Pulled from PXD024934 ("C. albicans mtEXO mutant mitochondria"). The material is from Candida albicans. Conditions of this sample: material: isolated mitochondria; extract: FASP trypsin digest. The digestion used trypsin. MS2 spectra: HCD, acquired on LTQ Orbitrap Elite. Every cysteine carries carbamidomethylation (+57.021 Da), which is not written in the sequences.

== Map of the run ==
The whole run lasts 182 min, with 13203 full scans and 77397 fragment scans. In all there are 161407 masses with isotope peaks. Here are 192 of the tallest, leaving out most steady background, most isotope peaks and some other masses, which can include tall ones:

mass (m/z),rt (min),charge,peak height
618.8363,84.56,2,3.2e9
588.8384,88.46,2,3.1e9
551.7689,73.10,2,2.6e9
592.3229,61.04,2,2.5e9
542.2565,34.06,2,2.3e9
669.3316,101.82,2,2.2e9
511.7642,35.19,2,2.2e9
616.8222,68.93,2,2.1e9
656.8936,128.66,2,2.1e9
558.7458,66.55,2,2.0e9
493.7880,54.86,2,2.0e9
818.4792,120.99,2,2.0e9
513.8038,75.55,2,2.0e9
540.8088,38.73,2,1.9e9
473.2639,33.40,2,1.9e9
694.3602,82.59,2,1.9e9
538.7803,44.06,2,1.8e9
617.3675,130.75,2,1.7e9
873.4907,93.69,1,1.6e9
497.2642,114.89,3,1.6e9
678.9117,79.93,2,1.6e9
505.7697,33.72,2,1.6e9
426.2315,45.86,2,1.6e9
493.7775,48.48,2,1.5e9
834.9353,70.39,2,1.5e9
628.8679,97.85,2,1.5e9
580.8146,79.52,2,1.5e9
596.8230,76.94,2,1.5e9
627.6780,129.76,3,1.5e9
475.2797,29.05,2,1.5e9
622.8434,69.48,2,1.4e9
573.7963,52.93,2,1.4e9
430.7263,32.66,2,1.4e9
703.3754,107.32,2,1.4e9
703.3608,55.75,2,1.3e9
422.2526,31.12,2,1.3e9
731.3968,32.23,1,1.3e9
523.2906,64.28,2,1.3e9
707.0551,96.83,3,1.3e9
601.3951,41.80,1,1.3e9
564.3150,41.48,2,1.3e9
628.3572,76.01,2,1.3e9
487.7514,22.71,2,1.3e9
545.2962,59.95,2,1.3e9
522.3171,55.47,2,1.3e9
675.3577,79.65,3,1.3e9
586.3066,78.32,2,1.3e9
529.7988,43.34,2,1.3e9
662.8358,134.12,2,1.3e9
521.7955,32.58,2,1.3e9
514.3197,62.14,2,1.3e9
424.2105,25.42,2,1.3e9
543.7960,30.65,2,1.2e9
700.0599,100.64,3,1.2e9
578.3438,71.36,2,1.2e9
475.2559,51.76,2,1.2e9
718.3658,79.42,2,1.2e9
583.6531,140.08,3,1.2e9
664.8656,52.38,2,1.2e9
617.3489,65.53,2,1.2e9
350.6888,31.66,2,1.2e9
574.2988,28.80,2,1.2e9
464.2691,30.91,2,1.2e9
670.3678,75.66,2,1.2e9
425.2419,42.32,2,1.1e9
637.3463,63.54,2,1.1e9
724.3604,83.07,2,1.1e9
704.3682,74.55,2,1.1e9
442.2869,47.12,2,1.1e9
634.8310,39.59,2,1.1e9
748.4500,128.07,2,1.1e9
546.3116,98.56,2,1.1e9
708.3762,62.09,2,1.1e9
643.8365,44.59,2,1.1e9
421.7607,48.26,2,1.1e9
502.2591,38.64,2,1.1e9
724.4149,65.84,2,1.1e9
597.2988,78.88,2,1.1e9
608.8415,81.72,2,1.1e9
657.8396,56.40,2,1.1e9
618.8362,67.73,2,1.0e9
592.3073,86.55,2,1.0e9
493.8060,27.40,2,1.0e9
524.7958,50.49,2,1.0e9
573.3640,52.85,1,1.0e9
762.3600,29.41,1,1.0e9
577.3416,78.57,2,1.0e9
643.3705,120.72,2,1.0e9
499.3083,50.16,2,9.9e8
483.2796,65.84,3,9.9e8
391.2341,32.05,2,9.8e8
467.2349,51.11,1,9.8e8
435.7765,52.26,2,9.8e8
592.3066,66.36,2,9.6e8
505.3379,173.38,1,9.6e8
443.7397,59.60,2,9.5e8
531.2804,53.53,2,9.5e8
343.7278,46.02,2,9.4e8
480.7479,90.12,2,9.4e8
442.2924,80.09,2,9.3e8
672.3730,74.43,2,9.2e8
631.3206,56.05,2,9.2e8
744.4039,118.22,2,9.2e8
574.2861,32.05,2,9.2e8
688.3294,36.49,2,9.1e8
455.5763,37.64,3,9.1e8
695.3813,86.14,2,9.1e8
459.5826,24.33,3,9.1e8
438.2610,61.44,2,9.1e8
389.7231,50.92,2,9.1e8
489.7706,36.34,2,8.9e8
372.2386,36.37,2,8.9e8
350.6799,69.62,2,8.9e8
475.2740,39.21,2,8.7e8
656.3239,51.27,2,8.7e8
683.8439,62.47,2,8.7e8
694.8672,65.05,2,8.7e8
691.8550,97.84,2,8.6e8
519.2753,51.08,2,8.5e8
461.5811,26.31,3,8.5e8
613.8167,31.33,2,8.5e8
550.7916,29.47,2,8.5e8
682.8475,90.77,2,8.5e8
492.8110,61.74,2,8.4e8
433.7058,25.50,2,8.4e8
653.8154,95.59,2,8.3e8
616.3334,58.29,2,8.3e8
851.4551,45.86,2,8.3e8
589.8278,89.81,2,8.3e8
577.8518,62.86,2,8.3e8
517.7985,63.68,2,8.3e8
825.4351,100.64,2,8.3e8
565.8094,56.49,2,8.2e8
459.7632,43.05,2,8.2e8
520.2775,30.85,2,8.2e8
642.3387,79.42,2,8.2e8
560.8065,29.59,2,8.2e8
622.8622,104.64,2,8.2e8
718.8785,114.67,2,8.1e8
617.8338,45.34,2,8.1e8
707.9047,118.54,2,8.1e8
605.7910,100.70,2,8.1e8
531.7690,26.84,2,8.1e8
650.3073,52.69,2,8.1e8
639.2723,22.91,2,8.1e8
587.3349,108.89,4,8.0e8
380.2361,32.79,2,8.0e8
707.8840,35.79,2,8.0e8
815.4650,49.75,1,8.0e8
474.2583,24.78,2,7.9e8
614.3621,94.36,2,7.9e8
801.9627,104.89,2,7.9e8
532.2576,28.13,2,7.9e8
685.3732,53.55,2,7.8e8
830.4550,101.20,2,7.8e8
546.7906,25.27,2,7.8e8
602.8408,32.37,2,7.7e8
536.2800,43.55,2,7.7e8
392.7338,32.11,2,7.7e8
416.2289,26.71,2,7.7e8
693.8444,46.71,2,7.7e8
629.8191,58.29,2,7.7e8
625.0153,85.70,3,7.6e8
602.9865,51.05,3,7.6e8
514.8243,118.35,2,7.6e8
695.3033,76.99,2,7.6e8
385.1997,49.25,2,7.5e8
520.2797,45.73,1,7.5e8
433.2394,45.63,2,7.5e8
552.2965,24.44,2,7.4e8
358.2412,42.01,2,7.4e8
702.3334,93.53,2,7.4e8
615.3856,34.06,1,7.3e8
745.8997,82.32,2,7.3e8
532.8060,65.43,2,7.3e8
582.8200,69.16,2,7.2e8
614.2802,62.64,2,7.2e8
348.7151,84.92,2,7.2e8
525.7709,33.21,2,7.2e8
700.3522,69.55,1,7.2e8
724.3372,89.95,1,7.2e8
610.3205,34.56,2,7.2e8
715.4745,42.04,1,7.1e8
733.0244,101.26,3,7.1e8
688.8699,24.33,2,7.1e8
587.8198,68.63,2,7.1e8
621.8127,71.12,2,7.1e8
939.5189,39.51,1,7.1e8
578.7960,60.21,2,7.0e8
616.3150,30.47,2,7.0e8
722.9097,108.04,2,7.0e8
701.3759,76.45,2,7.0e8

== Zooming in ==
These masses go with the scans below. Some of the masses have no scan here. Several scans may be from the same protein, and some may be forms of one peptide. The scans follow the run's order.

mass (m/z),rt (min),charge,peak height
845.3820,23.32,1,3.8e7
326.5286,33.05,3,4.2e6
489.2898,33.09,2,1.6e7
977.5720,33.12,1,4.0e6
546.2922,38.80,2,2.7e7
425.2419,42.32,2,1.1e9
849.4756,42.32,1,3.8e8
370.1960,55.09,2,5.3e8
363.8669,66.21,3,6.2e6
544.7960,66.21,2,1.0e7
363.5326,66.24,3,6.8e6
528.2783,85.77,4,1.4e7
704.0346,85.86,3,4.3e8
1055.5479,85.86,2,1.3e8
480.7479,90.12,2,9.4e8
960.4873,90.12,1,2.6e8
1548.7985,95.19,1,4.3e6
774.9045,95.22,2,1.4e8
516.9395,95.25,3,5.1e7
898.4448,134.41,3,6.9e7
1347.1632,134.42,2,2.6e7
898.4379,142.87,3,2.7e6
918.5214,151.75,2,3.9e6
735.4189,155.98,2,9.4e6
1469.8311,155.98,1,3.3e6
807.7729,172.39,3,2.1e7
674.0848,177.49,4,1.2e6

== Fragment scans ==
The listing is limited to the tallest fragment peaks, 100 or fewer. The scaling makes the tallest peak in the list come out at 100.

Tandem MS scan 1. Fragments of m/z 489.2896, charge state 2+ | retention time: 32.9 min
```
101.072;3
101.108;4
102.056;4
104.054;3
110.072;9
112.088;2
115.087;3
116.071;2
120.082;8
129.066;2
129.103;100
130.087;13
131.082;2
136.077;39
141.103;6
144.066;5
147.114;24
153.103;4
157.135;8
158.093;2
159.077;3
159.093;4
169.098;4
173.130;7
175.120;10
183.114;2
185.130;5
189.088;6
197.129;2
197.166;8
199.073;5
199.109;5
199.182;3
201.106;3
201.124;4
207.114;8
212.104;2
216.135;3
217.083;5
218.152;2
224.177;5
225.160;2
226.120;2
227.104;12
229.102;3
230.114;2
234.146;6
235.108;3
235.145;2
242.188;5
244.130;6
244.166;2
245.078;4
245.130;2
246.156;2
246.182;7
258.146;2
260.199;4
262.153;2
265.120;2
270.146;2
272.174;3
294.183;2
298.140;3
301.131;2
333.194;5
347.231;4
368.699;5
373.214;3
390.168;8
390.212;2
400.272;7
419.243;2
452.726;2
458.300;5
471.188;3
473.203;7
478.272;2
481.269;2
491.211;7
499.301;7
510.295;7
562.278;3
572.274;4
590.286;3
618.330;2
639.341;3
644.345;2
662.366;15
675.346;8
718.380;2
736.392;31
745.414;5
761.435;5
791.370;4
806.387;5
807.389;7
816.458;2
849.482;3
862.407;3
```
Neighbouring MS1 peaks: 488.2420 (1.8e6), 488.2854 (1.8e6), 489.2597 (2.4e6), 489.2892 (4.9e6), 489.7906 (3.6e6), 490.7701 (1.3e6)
Labelled peaks: 101.108 a1; 102.056 Imm-E; 129.103 y1-H2O; 130.087 y1-NH3; 136.077 Imm-Y; 147.114 y1; 224.177 b2-H2O; 225.160 b2-NH3; 242.188 b2; 246.182 y2; 347.231 y3; 368.699 y6 2+; 390.168 internal PEY; 510.295 y4; 590.286 internal PEYTV; 639.341 y5; 718.380 y6-H2O; 736.392 y6; 849.482 y7
Candidates:
  KLPEYTVK: firm, 99%

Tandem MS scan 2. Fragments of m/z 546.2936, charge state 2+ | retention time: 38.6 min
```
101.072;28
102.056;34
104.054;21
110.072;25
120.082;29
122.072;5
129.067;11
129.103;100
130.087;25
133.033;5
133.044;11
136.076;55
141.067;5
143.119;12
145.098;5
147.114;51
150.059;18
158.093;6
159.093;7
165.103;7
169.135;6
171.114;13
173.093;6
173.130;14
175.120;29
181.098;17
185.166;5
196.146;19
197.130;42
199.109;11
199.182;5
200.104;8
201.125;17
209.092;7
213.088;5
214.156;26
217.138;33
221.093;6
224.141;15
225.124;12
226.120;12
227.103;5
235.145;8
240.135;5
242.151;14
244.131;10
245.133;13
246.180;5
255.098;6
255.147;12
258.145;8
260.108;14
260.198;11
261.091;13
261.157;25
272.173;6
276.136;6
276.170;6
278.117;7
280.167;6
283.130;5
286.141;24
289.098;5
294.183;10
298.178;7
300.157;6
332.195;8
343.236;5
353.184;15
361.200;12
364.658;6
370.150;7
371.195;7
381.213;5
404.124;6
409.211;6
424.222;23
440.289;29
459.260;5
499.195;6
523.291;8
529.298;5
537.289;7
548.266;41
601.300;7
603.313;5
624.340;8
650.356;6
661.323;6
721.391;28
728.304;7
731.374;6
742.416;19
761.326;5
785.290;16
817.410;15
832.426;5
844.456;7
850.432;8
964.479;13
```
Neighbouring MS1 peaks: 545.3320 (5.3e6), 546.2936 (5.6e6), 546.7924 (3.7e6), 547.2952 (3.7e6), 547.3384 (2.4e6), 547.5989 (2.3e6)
Labelled peaks: 101.072 a1; 102.056 Imm-E; 129.103 y1-H2O; 130.087 y1-NH3; 136.076 Imm-Y; 147.114 y1; 214.156 a2; 224.141 b2-H2O; 225.124 b2-NH3; 242.151 b2; 244.131 y2-NH3; 261.157 y2; 280.167 internal PTV-H2O; 298.178 internal PTV; 353.184 b3-H2O; 361.200 y6 2+; 371.195 b3; 424.222 y3; 523.291 y4; 537.289 precursor-H2O 2+; 624.340 y5; 650.356 b6-H2O; 721.391 y6; 832.426 y7-H2O; 850.432 y7
Candidates:
  QLEPTVYNK: firm, 99%

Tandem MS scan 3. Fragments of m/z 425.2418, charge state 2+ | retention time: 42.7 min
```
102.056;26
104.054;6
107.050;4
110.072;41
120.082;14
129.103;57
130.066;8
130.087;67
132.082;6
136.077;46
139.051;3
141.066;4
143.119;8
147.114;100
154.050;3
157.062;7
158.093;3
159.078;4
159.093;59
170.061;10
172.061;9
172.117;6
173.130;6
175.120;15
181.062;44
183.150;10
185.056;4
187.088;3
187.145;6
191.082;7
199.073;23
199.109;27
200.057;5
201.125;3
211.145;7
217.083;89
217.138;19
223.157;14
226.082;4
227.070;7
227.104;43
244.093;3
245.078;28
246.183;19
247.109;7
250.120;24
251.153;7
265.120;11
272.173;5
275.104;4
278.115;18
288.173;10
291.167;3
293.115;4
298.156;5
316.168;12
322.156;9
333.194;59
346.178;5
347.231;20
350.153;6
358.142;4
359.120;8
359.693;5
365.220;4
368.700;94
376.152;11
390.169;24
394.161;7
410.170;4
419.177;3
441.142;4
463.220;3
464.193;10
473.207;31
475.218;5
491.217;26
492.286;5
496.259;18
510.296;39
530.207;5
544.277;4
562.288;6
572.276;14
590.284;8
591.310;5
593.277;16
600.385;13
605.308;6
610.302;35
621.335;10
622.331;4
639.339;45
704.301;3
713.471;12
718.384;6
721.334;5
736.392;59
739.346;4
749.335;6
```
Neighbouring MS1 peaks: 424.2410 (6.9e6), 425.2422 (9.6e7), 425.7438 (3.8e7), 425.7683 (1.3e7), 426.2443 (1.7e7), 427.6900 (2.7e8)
Relative to scan 1, this peptide measures about 128.10 Da lighter. Shared peaks include scan 1's y1, y2, y3, y4, y5, y6 and y6 2+.
Labelled peaks: 102.056 Imm-E; 129.103 y1-H2O; 130.087 y1-NH3; 136.077 Imm-Y; 147.114 y1; 183.150 a2; 211.145 b2; 246.183 y2; 347.231 y3; 359.693 y6-H2O 2+; 368.700 y6 2+; 376.152 internal EYT-H2O; 390.169 internal PEY; 394.161 internal EYT; 491.217 internal PEYT; 492.286 y4-H2O; 510.296 y4; 590.284 internal PEYTV; 639.339 y5; 718.384 y6-H2O; 736.392 y6
Candidates:
  LPEYTVK: firm, 99%

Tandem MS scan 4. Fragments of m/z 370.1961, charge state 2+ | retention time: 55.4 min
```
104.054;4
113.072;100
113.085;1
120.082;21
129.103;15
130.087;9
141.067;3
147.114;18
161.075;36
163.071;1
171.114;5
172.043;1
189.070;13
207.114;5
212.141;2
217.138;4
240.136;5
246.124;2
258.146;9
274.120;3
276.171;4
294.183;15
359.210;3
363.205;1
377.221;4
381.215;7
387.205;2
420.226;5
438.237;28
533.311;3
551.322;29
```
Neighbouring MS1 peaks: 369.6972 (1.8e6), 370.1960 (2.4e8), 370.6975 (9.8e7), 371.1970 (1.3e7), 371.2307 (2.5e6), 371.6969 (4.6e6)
Labelled peaks: 104.054 Imm-M; 120.082 Imm-F; 129.103 y1-H2O; 130.087 y1-NH3; 147.114 y1; 161.075 a2; 171.114 internal LG; 189.070 b2; 240.136 internal LGS-H2O; 258.146 internal LGS; 276.171 y2-H2O; 294.183 y2; 363.205 y3-H2O; 381.215 y3; 420.226 y4-H2O; 438.237 y4; 533.311 y5-H2O; 551.322 y5
Candidates:
  GMLGSFK: firm, 99%

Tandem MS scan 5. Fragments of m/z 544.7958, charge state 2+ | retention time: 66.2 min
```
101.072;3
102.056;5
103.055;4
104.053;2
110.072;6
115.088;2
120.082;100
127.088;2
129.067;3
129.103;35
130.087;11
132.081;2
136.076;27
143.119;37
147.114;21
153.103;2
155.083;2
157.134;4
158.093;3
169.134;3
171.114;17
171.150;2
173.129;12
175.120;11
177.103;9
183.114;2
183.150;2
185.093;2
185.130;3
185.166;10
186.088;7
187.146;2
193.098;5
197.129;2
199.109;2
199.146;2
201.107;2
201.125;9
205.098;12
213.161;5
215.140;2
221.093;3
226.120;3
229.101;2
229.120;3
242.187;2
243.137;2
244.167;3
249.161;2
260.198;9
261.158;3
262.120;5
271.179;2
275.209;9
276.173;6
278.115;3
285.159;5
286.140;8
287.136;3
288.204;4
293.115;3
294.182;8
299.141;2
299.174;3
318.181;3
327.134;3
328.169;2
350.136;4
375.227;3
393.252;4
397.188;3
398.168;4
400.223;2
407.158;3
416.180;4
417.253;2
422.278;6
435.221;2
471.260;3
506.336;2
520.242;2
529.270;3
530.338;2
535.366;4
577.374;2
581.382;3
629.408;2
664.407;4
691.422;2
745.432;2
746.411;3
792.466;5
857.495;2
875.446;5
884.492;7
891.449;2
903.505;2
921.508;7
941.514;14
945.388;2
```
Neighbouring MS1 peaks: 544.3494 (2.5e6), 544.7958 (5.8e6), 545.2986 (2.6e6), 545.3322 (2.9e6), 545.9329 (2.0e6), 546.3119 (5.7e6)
Labelled peaks: 102.056 Imm-E; 120.082 Imm-F; 129.103 y1-H2O; 130.087 y1-NH3; 136.076 Imm-Y; 147.114 y1; 177.103 a2; 205.098 b2; 262.120 b3; 275.209 y2; 278.115 internal GGY; 350.136 internal GYE; 407.158 internal GGYE; 422.278 y3; 471.260 y8 2+; 535.366 y4; 664.407 y5; 884.492 y7; 941.514 y8
Candidates:
  FGGYELFKK: firm, 99%

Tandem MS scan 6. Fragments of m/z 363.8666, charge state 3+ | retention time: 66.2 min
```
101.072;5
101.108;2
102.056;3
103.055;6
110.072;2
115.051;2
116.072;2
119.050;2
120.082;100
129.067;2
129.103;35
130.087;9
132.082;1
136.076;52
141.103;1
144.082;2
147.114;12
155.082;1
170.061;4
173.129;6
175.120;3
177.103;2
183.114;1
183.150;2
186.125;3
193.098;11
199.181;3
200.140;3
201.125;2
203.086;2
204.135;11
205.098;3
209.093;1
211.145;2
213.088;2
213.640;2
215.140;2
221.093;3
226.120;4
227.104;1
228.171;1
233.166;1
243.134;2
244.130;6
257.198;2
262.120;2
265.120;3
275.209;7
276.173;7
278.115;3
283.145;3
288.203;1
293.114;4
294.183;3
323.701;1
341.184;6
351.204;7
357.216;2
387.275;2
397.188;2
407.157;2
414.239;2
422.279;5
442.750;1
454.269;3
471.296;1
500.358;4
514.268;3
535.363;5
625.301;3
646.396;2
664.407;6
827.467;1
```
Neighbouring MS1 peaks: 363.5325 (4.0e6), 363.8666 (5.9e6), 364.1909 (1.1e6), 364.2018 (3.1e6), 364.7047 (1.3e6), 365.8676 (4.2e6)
Labelled peaks: 101.108 Imm-K; 102.056 Imm-E; 115.051 internal GG; 120.082 Imm-F; 129.103 y1-H2O; 130.087 y1-NH3; 136.076 Imm-Y; 147.114 y1; 177.103 a2; 193.098 internal GY-CO; 205.098 b2; 215.140 internal EL-CO; 221.093 internal GY; 243.134 internal EL; 257.198 y2-H2O; 262.120 b3; 265.120 internal YE-CO; 275.209 y2; 276.173 internal FK; 278.115 internal GGY; 293.114 internal YE; 323.701 y5-H2O 2+; 407.157 internal GGYE; 414.239 y6 2+; 422.279 y3; 442.750 y7 2+; 535.363 y4; 646.396 y5-H2O; 664.407 y5; 827.467 y6
Candidates:
  FGGYELFKK at M+1: firm, 99%

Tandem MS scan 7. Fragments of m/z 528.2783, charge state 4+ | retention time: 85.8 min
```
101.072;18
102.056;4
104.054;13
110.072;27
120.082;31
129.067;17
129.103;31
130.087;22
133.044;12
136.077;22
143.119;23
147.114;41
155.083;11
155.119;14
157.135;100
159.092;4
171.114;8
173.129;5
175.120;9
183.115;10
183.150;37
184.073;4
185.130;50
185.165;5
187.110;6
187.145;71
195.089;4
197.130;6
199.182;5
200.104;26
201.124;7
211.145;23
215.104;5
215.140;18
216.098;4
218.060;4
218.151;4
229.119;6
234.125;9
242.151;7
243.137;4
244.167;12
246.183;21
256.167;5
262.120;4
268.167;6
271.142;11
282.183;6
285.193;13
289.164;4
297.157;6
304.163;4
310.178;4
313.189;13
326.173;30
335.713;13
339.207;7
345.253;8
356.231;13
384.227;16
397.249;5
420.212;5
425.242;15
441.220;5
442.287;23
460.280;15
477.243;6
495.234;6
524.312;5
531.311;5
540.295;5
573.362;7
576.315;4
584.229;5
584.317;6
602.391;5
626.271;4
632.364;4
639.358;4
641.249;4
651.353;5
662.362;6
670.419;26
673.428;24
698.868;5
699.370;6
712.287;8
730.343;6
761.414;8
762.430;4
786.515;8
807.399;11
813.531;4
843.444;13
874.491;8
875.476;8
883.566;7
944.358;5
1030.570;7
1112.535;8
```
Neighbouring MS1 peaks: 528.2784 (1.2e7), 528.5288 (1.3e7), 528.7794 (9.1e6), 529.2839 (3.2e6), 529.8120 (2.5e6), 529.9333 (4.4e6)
Labelled peaks: 104.054 Imm-M; 110.072 Imm-H; 129.103 y1-H2O; 130.087 y1-NH3; 133.044 Imm-C(cam); 147.114 y1; 157.135 a2; 173.129 y3 2+; 185.130 b2; 200.104 internal AGA; 242.151 internal LAG; 246.183 y2; 256.167 b3; 285.193 a4; 313.189 b4; 326.173 internal PID; 335.713 y6 2+; 345.253 y3; 356.231 a5; 384.227 b5; 425.242 internal PIDV; 460.280 y4; 524.312 internal PIDVV; 573.362 y5; 584.317 y11 2+; 670.419 y6; 698.868 y14 2+; 699.370 y14 2+ isotope; 807.399 y16 2+; 1030.570 y10
Candidates:
  ALAGAIGCGATHGAMTPIDVVK: firm, 99%

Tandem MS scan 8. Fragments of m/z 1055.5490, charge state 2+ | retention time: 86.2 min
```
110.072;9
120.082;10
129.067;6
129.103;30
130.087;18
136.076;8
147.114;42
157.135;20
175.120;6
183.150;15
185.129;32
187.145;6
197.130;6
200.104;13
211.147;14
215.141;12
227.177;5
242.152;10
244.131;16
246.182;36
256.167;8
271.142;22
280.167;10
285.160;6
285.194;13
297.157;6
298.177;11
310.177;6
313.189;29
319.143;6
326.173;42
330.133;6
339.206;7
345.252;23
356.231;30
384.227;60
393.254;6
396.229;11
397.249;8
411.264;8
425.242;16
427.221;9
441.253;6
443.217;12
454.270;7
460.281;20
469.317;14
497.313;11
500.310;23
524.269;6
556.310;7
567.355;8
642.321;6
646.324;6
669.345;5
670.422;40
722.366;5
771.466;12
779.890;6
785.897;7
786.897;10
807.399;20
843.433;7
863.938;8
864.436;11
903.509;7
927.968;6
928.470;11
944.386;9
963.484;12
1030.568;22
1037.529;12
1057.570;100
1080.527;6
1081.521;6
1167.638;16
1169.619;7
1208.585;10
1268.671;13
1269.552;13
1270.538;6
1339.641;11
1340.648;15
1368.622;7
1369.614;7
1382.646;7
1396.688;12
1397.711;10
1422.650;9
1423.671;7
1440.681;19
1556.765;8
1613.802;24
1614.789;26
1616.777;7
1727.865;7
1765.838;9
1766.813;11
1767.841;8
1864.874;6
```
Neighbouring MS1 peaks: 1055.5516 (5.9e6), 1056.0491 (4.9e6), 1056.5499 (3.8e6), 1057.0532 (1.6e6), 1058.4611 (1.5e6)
Same neutral mass as scan 7, at another charge and at about the same time. The peaks in common include that scan's b5, y1, y2, y3, y4, y6, y10 and y16 2+.
Labelled peaks: 110.072 Imm-H; 129.067 internal AG; 129.103 y1-H2O; 130.087 y1-NH3; 147.114 y1; 157.135 a2; 183.150 internal PI-CO; 185.129 b2; 200.104 internal AGA; 211.147 internal PI; 242.152 internal LAG; 246.182 y2; 256.167 b3; 285.194 a4; 313.189 b4; 326.173 internal PID; 345.252 y3; 356.231 a5; 384.227 b5; 425.242 internal PIDV; 427.221 internal TPID; 460.281 y4; 469.317 a6; 497.313 b6; 670.422 y6; 771.466 y7; 807.399 y16 2+; 863.938 y17 2+; 864.436 y17 2+ isotope; 927.968 y19 2+; 928.470 y19 2+ isotope; 963.484 y20 2+; 1030.568 y10; 1080.527 b12; 1081.521 b12 isotope; 1167.638 y11; 1208.585 b14; 1268.671 y12; 1339.641 b15; 1340.648 b15 isotope; 1422.650 b16-H2O; 1440.681 b16; 1556.765 y15; 1613.802 y16; 1765.838 b19
Candidates:
  ALAGAIGCGATHGAMTPIDVVK: firm, 99%

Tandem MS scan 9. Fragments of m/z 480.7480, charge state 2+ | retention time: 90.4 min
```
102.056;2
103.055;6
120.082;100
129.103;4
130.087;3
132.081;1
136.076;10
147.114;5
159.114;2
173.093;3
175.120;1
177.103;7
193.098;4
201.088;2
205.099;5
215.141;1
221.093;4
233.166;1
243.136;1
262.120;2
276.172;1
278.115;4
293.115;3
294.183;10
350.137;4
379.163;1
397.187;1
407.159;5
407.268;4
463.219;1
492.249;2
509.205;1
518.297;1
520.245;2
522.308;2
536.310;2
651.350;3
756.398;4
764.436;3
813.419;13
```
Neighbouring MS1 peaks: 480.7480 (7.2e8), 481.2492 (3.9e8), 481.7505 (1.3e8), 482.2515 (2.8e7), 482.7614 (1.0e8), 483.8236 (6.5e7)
Against scan 5, the neutral mass is about 128.10 Da lighter. Shared peaks include scan 5's b2, b3 and y1. Shifted by that mass: that scan's y3 to 294.183 (y2 here), y4 to 407.268 (y3 here), y5 to 536.310 (y4 here), y7 to 756.398 (y6 here), y8 to 813.419 (y7 here).
Labelled peaks: 102.056 Imm-E; 120.082 Imm-F; 129.103 y1-H2O; 130.087 y1-NH3; 136.076 Imm-Y; 147.114 y1; 177.103 a2; 193.098 internal GY-CO; 205.099 b2; 215.141 internal EL-CO; 221.093 internal GY; 243.136 internal EL; 262.120 b3; 276.172 y2-H2O; 278.115 internal GGY; 293.115 internal YE; 294.183 y2; 350.137 internal GYE; 407.159 internal GGYE; 407.268 y3; 463.219 internal GYEL; 518.297 y4-H2O; 536.310 y4; 756.398 y6; 813.419 y7
Candidates:
  FGGYELFK: firm, 99%

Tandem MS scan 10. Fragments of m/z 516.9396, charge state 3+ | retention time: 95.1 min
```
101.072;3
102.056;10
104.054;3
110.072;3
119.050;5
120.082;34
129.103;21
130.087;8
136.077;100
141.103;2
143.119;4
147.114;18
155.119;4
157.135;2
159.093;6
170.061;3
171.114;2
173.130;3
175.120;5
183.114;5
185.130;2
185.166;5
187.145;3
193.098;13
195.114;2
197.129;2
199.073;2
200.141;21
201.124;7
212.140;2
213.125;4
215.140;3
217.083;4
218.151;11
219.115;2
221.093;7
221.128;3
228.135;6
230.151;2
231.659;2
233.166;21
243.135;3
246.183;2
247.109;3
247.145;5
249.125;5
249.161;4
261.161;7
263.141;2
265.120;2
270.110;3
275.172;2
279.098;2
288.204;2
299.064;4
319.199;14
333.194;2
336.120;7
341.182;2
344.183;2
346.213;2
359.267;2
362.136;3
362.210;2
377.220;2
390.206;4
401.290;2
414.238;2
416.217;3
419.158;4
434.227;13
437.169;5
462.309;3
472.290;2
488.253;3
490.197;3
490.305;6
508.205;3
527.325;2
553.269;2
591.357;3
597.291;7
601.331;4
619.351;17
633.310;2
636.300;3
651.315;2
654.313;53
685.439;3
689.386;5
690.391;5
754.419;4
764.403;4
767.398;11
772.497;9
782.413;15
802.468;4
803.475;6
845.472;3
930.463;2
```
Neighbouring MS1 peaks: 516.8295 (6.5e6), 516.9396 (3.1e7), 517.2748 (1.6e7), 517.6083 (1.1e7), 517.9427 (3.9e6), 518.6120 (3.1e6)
Labelled peaks: 102.056 Imm-E; 120.082 Imm-F; 129.103 y1-H2O; 130.087 y1-NH3; 136.077 Imm-Y; 143.119 internal LG-CO; 147.114 y1; 171.114 internal LG; 193.098 internal GY-CO; 199.073 internal DT-H2O; 200.141 y2-H2O; 201.124 y2-NH3; 212.140 b2-H2O; 213.125 b2-NH3; 215.140 internal IE-CO; 217.083 internal DT; 218.151 y2; 221.093 internal GY; 221.128 internal TF-CO; 230.151 b2; 233.166 internal FI-CO; 243.135 internal IE; 249.125 internal TF; 261.161 internal FI; 279.098 internal YD; 319.199 y3; 336.120 internal GYD; 362.210 internal TFI; 377.220 b3; 390.206 internal FIE; 416.217 y4-H2O; 434.227 y4; 437.169 internal GYDT; 462.309 a4; 472.290 b4-H2O; 490.305 b4; 553.269 internal FIEY; 591.357 a5; 597.291 y5; 619.351 b5; 636.300 y6-H2O; 654.313 y6; 754.419 a6; 764.403 b6-H2O; 767.398 y7; 782.413 b6; 930.463 y8
Candidates:
  KTFIEYLGYDTAK: firm, 99%

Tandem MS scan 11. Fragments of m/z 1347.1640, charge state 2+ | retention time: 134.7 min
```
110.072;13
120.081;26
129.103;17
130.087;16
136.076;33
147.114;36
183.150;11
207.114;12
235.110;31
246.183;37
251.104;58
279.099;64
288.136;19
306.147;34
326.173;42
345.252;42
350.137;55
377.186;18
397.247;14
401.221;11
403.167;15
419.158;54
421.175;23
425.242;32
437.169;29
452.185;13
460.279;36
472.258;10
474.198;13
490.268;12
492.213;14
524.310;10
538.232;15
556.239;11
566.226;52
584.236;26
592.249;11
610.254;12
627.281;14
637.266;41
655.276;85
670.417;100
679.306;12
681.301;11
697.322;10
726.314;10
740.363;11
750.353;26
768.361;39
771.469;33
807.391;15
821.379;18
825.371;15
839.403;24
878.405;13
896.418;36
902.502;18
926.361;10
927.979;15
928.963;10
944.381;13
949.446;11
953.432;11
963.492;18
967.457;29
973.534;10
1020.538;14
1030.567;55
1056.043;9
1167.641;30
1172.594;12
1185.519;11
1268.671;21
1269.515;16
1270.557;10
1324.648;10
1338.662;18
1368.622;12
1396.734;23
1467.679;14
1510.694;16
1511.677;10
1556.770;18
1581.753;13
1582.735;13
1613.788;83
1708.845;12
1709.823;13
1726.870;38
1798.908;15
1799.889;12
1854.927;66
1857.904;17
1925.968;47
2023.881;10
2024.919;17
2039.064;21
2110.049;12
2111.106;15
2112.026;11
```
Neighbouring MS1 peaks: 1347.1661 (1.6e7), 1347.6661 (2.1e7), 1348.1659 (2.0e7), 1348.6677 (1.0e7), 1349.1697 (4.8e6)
Relative to scan 7, the neutral mass is about 583.23 Da heavier. The peaks in common include that scan's y1, y2, y3, y4, y6, y10 and y16 2+. Moved by the same mass: scan 7's b2 to 768.361 (b7 here), b3 to 839.403 (b8 here), b4 to 896.418 (b9 here), b5 to 967.457 (b10 here).
Labelled peaks: 110.072 Imm-H; 120.081 Imm-F; 129.103 y1-H2O; 130.087 y1-NH3; 136.076 Imm-Y; 147.114 y1; 207.114 internal YA-CO; 235.110 internal YA; 246.183 y2; 251.104 a2; 279.099 b2; 288.136 internal ASF-H2O; 306.147 internal ASF; 326.173 internal PID; 345.252 y3; 350.137 b3; 377.186 internal ASFA; 419.158 b4-H2O; 425.242 internal PIDV; 437.169 b4; 460.279 y4; 524.310 internal PIDVV; 566.226 b5-H2O; 584.236 b5; 627.281 a6; 637.266 b6-H2O; 655.276 b6; 670.417 y6; 740.363 a7; 750.353 b7-H2O; 768.361 b7; 771.469 y7; 807.391 y16 2+; 821.379 b8-H2O; 839.403 b8; 878.405 b9-H2O; 896.418 b9; 902.502 y8; 927.979 y19 2+; 949.446 b10-H2O; 963.492 y20 2+; 967.457 b10; 973.534 y9; 1030.567 y10; 1172.594 y24 2+; 1268.671 y12; 1338.662 precursor-NH3 2+; 1396.734 y14; 1556.770 y15; 1613.788 y16; 1708.845 y17-H2O; 1726.870 y17; 1854.927 y19; 1925.968 y20; 2039.064 y21
Candidates:
  DYASFALAGAIGCGATHGAMTPIDVVK: firm, 99%

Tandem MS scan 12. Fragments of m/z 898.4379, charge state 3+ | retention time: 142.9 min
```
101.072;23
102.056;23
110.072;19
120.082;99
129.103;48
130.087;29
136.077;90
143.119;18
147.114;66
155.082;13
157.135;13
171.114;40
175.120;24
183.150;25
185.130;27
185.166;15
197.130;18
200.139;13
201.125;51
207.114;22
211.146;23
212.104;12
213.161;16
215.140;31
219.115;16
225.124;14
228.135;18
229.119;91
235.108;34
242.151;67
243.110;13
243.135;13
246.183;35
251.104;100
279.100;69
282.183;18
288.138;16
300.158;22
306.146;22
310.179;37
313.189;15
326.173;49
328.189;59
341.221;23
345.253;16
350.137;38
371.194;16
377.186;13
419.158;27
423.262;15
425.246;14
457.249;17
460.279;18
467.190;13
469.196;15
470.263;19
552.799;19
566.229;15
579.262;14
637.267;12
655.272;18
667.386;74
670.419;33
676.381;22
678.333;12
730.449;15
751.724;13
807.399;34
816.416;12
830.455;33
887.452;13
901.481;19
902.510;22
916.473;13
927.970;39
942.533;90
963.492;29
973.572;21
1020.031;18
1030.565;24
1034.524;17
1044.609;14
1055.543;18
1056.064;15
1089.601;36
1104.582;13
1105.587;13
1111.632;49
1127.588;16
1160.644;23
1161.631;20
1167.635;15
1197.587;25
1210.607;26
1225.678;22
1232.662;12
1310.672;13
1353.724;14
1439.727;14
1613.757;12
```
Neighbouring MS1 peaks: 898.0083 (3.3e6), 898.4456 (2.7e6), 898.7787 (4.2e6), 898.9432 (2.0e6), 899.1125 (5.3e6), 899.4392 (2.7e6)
Same neutral mass as scan 11, in a different charge state, but 8 min later. Recurring here: scan 11's y3, y4, y6, y8, y10, y16 2+, y19 2+ and y20 2+.
Labelled peaks: 110.072 Imm-H; 120.082 Imm-F; 129.103 y1-H2O; 130.087 y1-NH3; 136.077 Imm-Y; 147.114 y1; 242.151 internal LAG; 246.183 y2; 251.104 a2; 279.100 b2; 288.138 internal ASF-H2O; 306.146 internal ASF; 313.189 internal ALAG; 326.173 internal PID; 345.253 y3; 350.137 b3; 377.186 internal ASFA; 419.158 b4-H2O; 425.246 internal PIDV; 460.279 y4; 566.229 b5-H2O; 637.267 b6-H2O; 655.272 b6; 670.419 y6; 807.399 y16 2+; 902.510 y8; 927.970 y19 2+; 963.492 y20 2+; 1020.031 y21 2+; 1030.565 y10; 1055.543 y22 2+; 1167.635 y11
Candidates:
  DYASFALAGAIGCGATHGAMTPIDVVK: good, 90%
Looks chimeric with: EVVLQNPLAYPIFYK (2+), giving 229.119 b2; 310.179 y2; 328.189 b3; 457.249 y3; 667.386 y5; 830.455 y6; 1111.632 y9; 1225.678 y10; 1353.724 y11

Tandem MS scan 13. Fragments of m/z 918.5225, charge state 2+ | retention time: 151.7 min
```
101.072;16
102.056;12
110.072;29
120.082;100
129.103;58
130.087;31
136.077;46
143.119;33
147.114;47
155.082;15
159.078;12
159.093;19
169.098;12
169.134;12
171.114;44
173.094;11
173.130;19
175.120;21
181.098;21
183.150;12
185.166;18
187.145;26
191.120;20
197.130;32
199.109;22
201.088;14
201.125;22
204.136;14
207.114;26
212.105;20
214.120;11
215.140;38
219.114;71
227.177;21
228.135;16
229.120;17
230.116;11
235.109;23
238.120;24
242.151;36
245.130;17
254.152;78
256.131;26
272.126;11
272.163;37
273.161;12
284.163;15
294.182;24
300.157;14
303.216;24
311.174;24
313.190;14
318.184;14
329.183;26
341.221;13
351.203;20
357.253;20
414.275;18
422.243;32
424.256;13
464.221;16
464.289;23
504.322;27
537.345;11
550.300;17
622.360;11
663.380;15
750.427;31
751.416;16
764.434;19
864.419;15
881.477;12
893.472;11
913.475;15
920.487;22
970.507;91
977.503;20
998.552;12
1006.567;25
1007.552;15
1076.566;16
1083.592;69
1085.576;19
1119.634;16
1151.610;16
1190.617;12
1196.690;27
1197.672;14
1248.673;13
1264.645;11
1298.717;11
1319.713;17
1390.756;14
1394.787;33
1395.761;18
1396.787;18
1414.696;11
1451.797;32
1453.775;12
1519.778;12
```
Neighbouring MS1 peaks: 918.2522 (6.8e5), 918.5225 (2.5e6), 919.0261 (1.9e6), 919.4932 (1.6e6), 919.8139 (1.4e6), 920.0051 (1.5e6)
Labelled peaks: 101.072 Imm-Q; 120.082 Imm-F; 129.103 y1-H2O; 130.087 y1-NH3; 136.077 Imm-Y; 147.114 y1; 187.145 a2; 197.130 b2-H2O; 215.140 b2; 228.135 internal GLG; 238.120 internal GPT-H2O; 254.152 b3-H2O; 256.131 internal GPT; 272.163 b3; 294.182 y2; 311.174 internal SLQ-H2O; 329.183 internal SLQ; 422.243 y4; 424.256 b5-H2O; 550.300 y5; 622.360 b7-H2O; 663.380 y6; 750.427 y7; 913.475 y8; 970.507 y9; 1083.592 y10; 1196.690 y11; 1394.787 y13; 1396.787 b14-H2O; 1451.797 y14
Candidates:
  LTGLGPTILGYSLQGAFK: firm, 99%

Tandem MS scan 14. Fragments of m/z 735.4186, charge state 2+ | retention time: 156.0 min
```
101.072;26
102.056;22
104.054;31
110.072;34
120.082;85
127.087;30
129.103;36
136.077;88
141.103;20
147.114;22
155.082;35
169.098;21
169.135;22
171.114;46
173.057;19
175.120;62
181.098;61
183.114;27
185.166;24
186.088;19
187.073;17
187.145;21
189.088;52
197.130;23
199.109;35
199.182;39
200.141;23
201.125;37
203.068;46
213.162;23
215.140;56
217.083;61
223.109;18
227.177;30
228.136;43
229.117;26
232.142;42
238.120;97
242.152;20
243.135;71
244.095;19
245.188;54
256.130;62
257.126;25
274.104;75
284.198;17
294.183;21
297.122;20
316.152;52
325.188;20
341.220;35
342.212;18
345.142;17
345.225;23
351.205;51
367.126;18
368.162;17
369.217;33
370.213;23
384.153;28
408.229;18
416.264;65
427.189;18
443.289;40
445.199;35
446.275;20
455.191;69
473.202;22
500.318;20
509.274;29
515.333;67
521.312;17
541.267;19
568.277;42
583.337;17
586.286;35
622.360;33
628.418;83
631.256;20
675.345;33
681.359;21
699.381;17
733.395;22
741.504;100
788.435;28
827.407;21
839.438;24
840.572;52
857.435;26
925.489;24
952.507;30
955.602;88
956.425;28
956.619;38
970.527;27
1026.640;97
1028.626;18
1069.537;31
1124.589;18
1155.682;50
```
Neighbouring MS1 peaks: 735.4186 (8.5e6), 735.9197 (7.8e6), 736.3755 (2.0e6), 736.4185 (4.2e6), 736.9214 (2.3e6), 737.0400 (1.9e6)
Labelled peaks: 102.056 Imm-E; 189.088 a2; 217.083 b2; 227.177 y2-H2O; 245.188 y2; 274.104 b3; 345.142 b4; 384.153 b5-H2O; 443.289 y4; 455.191 b6-H2O; 473.202 b6; 568.277 b7-H2O; 586.286 b7; 681.359 b8-H2O; 839.438 b10-H2O; 857.435 b10; 952.507 b11-H2O; 970.527 b11; 1124.589 b13
Candidates:
  SEGAGALLTGLGPTIL: firm, 99%

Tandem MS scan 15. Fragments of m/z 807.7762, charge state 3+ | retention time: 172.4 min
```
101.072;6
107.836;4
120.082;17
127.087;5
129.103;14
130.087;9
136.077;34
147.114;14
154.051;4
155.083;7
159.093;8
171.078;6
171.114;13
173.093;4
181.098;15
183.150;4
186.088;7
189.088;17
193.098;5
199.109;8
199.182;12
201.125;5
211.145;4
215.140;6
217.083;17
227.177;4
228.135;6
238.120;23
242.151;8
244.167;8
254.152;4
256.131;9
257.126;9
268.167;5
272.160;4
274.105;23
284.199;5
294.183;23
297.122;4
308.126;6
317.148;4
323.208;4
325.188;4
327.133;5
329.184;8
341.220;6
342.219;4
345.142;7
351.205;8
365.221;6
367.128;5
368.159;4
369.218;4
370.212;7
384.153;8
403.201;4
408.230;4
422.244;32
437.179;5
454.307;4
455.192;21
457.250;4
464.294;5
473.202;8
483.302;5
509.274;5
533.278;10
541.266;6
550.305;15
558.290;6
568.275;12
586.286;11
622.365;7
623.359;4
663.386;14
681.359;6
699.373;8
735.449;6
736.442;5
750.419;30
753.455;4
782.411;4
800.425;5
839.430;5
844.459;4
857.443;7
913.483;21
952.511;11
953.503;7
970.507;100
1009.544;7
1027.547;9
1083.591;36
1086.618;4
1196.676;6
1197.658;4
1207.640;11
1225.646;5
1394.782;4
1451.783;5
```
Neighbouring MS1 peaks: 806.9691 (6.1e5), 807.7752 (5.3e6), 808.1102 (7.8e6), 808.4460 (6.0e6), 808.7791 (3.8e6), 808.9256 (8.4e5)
Relative to scan 13, the neutral mass is about 585.28 Da heavier. Shared peaks include that scan's y5, y6, y7, y8, y9, y10, y11 and y13. Shifted by that mass: that scan's b2 to 800.425 (b9 here), b3 to 857.443 (b10 here).
Labelled peaks: 101.072 Imm-Q; 120.082 Imm-F; 127.087 internal GP-CO; 129.103 y1-H2O; 130.087 y1-NH3; 136.077 Imm-Y; 147.114 y1; 155.083 internal GP; 171.114 internal GL; 181.098 internal PT-H2O; 186.088 internal QG; 189.088 a2; 199.109 internal PT; 199.182 internal LL-CO; 201.125 internal SL; 215.140 internal LT; 217.083 b2; 227.177 internal LL; 228.135 internal GLG; 238.120 internal GPT-H2O; 242.151 internal LQ; 254.152 internal LTG-H2O; 256.131 internal GPT; 257.126 internal QGA; 268.167 internal LGP; 272.160 internal LTG; 274.105 b3; 284.199 internal ILG; 294.183 y2; 308.126 internal GYS; 317.148 a4; 325.188 internal GLGP; 327.133 b4-H2O; 329.184 internal SLQ; 345.142 b4; 365.221 y3; 369.218 internal LGPT; 370.212 internal LQGA; 384.153 b5-H2O; 422.244 y4; 455.192 b6-H2O; 457.250 y8 2+; 473.202 b6; 533.278 y5-NH3; 550.305 y5; 558.290 a7; 568.275 b7-H2O; 586.286 b7; 663.386 y6; 681.359 b8-H2O; 699.373 b8; 750.419 y7; 782.411 b9-H2O; 800.425 b9; 839.430 b10-H2O; 857.443 b10; 913.483 y8; 952.511 b11-H2O; 970.507 y9; 1009.544 b12-H2O; 1027.547 b12; 1083.591 y10; 1196.676 y11; 1197.658 a14; 1207.640 b14-H2O; 1225.646 b14; 1394.782 y13
Candidates:
  SEGAGALLTGLGPTILGYSLQGAFK: firm, 99%

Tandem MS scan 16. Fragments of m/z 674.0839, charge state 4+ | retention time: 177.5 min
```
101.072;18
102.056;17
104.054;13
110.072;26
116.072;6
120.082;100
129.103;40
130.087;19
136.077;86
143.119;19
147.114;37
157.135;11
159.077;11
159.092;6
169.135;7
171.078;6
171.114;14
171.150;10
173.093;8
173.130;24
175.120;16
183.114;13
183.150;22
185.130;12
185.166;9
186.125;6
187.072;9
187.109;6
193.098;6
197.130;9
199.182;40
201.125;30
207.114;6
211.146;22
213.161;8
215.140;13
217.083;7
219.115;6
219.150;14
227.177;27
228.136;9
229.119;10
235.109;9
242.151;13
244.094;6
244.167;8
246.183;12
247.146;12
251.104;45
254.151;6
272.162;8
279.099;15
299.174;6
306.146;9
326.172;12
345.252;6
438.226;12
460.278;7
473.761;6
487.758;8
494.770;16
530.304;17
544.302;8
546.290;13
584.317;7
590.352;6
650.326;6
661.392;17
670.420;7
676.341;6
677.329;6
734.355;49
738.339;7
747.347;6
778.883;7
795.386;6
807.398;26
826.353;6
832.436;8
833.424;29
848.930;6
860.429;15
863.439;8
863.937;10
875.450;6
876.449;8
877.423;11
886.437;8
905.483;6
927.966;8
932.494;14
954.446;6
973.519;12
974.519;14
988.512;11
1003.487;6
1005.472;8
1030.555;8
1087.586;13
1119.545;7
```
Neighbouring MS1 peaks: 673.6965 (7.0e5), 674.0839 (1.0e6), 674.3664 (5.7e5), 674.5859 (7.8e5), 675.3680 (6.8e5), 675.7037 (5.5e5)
The same neutral mass as scan 11, at another charge, but 43 min later. Shared peaks include that scan's y1, y2, y3, y4, y6, y10, y16 2+ and y19 2+.
Labelled peaks: 104.054 Imm-M; 110.072 Imm-H; 120.082 Imm-F; 129.103 y1-H2O; 130.087 y1-NH3; 136.077 Imm-Y; 147.114 y1; 173.130 y3 2+; 242.151 internal LAG; 246.183 y2; 251.104 a2; 279.099 b2; 299.174 internal GAIG; 306.146 internal ASF; 326.172 internal PID; 345.252 y3; 460.278 y4; 584.317 y11 2+; 670.420 y6; 778.883 y15 2+; 807.398 y16 2+; 863.937 y17 2+; 927.966 y19 2+; 1030.555 y10; 1119.545 b12-H2O
Candidates:
  DYASFALAGAIGCGATHGAMTPIDVVK: good, 90%

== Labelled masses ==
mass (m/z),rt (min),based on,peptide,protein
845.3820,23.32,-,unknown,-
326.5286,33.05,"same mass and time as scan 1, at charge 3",KLPEYTVK,MIR1
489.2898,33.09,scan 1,KLPEYTVK,MIR1
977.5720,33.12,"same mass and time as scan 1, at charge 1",KLPEYTVK,MIR1
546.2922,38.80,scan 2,QLEPTVYNK,MIR1
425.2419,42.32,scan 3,LPEYTVK,MIR1
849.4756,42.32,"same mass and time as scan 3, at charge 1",LPEYTVK,MIR1
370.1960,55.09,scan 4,GMLGSFK,MIR1
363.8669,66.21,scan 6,FGGYELFKK at M+1,MIR1
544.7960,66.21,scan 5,FGGYELFKK,MIR1
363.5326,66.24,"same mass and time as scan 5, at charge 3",FGGYELFKK,MIR1
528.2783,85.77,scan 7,ALAGAIGCGATHGAMTPIDVVK,MIR1
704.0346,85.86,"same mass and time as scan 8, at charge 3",ALAGAIGCGATHGAMTPIDVVK,MIR1
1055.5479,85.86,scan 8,ALAGAIGCGATHGAMTPIDVVK,MIR1
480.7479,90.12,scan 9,FGGYELFK,MIR1
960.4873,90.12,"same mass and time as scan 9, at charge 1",FGGYELFK,MIR1
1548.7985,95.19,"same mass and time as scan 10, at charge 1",KTFIEYLGYDTAK,MIR1
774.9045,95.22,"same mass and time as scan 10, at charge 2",KTFIEYLGYDTAK,MIR1
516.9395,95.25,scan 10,KTFIEYLGYDTAK,MIR1
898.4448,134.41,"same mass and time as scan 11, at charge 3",DYASFALAGAIGCGATHGAMTPIDVVK,MIR1
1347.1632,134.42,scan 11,DYASFALAGAIGCGATHGAMTPIDVVK,MIR1
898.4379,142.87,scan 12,DYASFALAGAIGCGATHGAMTPIDVVK,MIR1
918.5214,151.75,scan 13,LTGLGPTILGYSLQGAFK,MIR1
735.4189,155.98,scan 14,SEGAGALLTGLGPTIL,MIR1
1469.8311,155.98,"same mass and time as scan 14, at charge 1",SEGAGALLTGLGPTIL,MIR1
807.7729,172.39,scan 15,SEGAGALLTGLGPTILGYSLQGAFK,MIR1
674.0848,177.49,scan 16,DYASFALAGAIGCGATHGAMTPIDVVK,MIR1

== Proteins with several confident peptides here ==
- Scans 1, 2, 3, 4, 5, 6, 7, 8, 9, 10, 11, 12, 13, 14, 15 and 16: 12 peptides of Mitochondrial thiamine pyrophosphate carrier 1 (MIR1, Q5AP79). These scans cover residues 8-42, 46-61 and 66-111 of its 307 residues.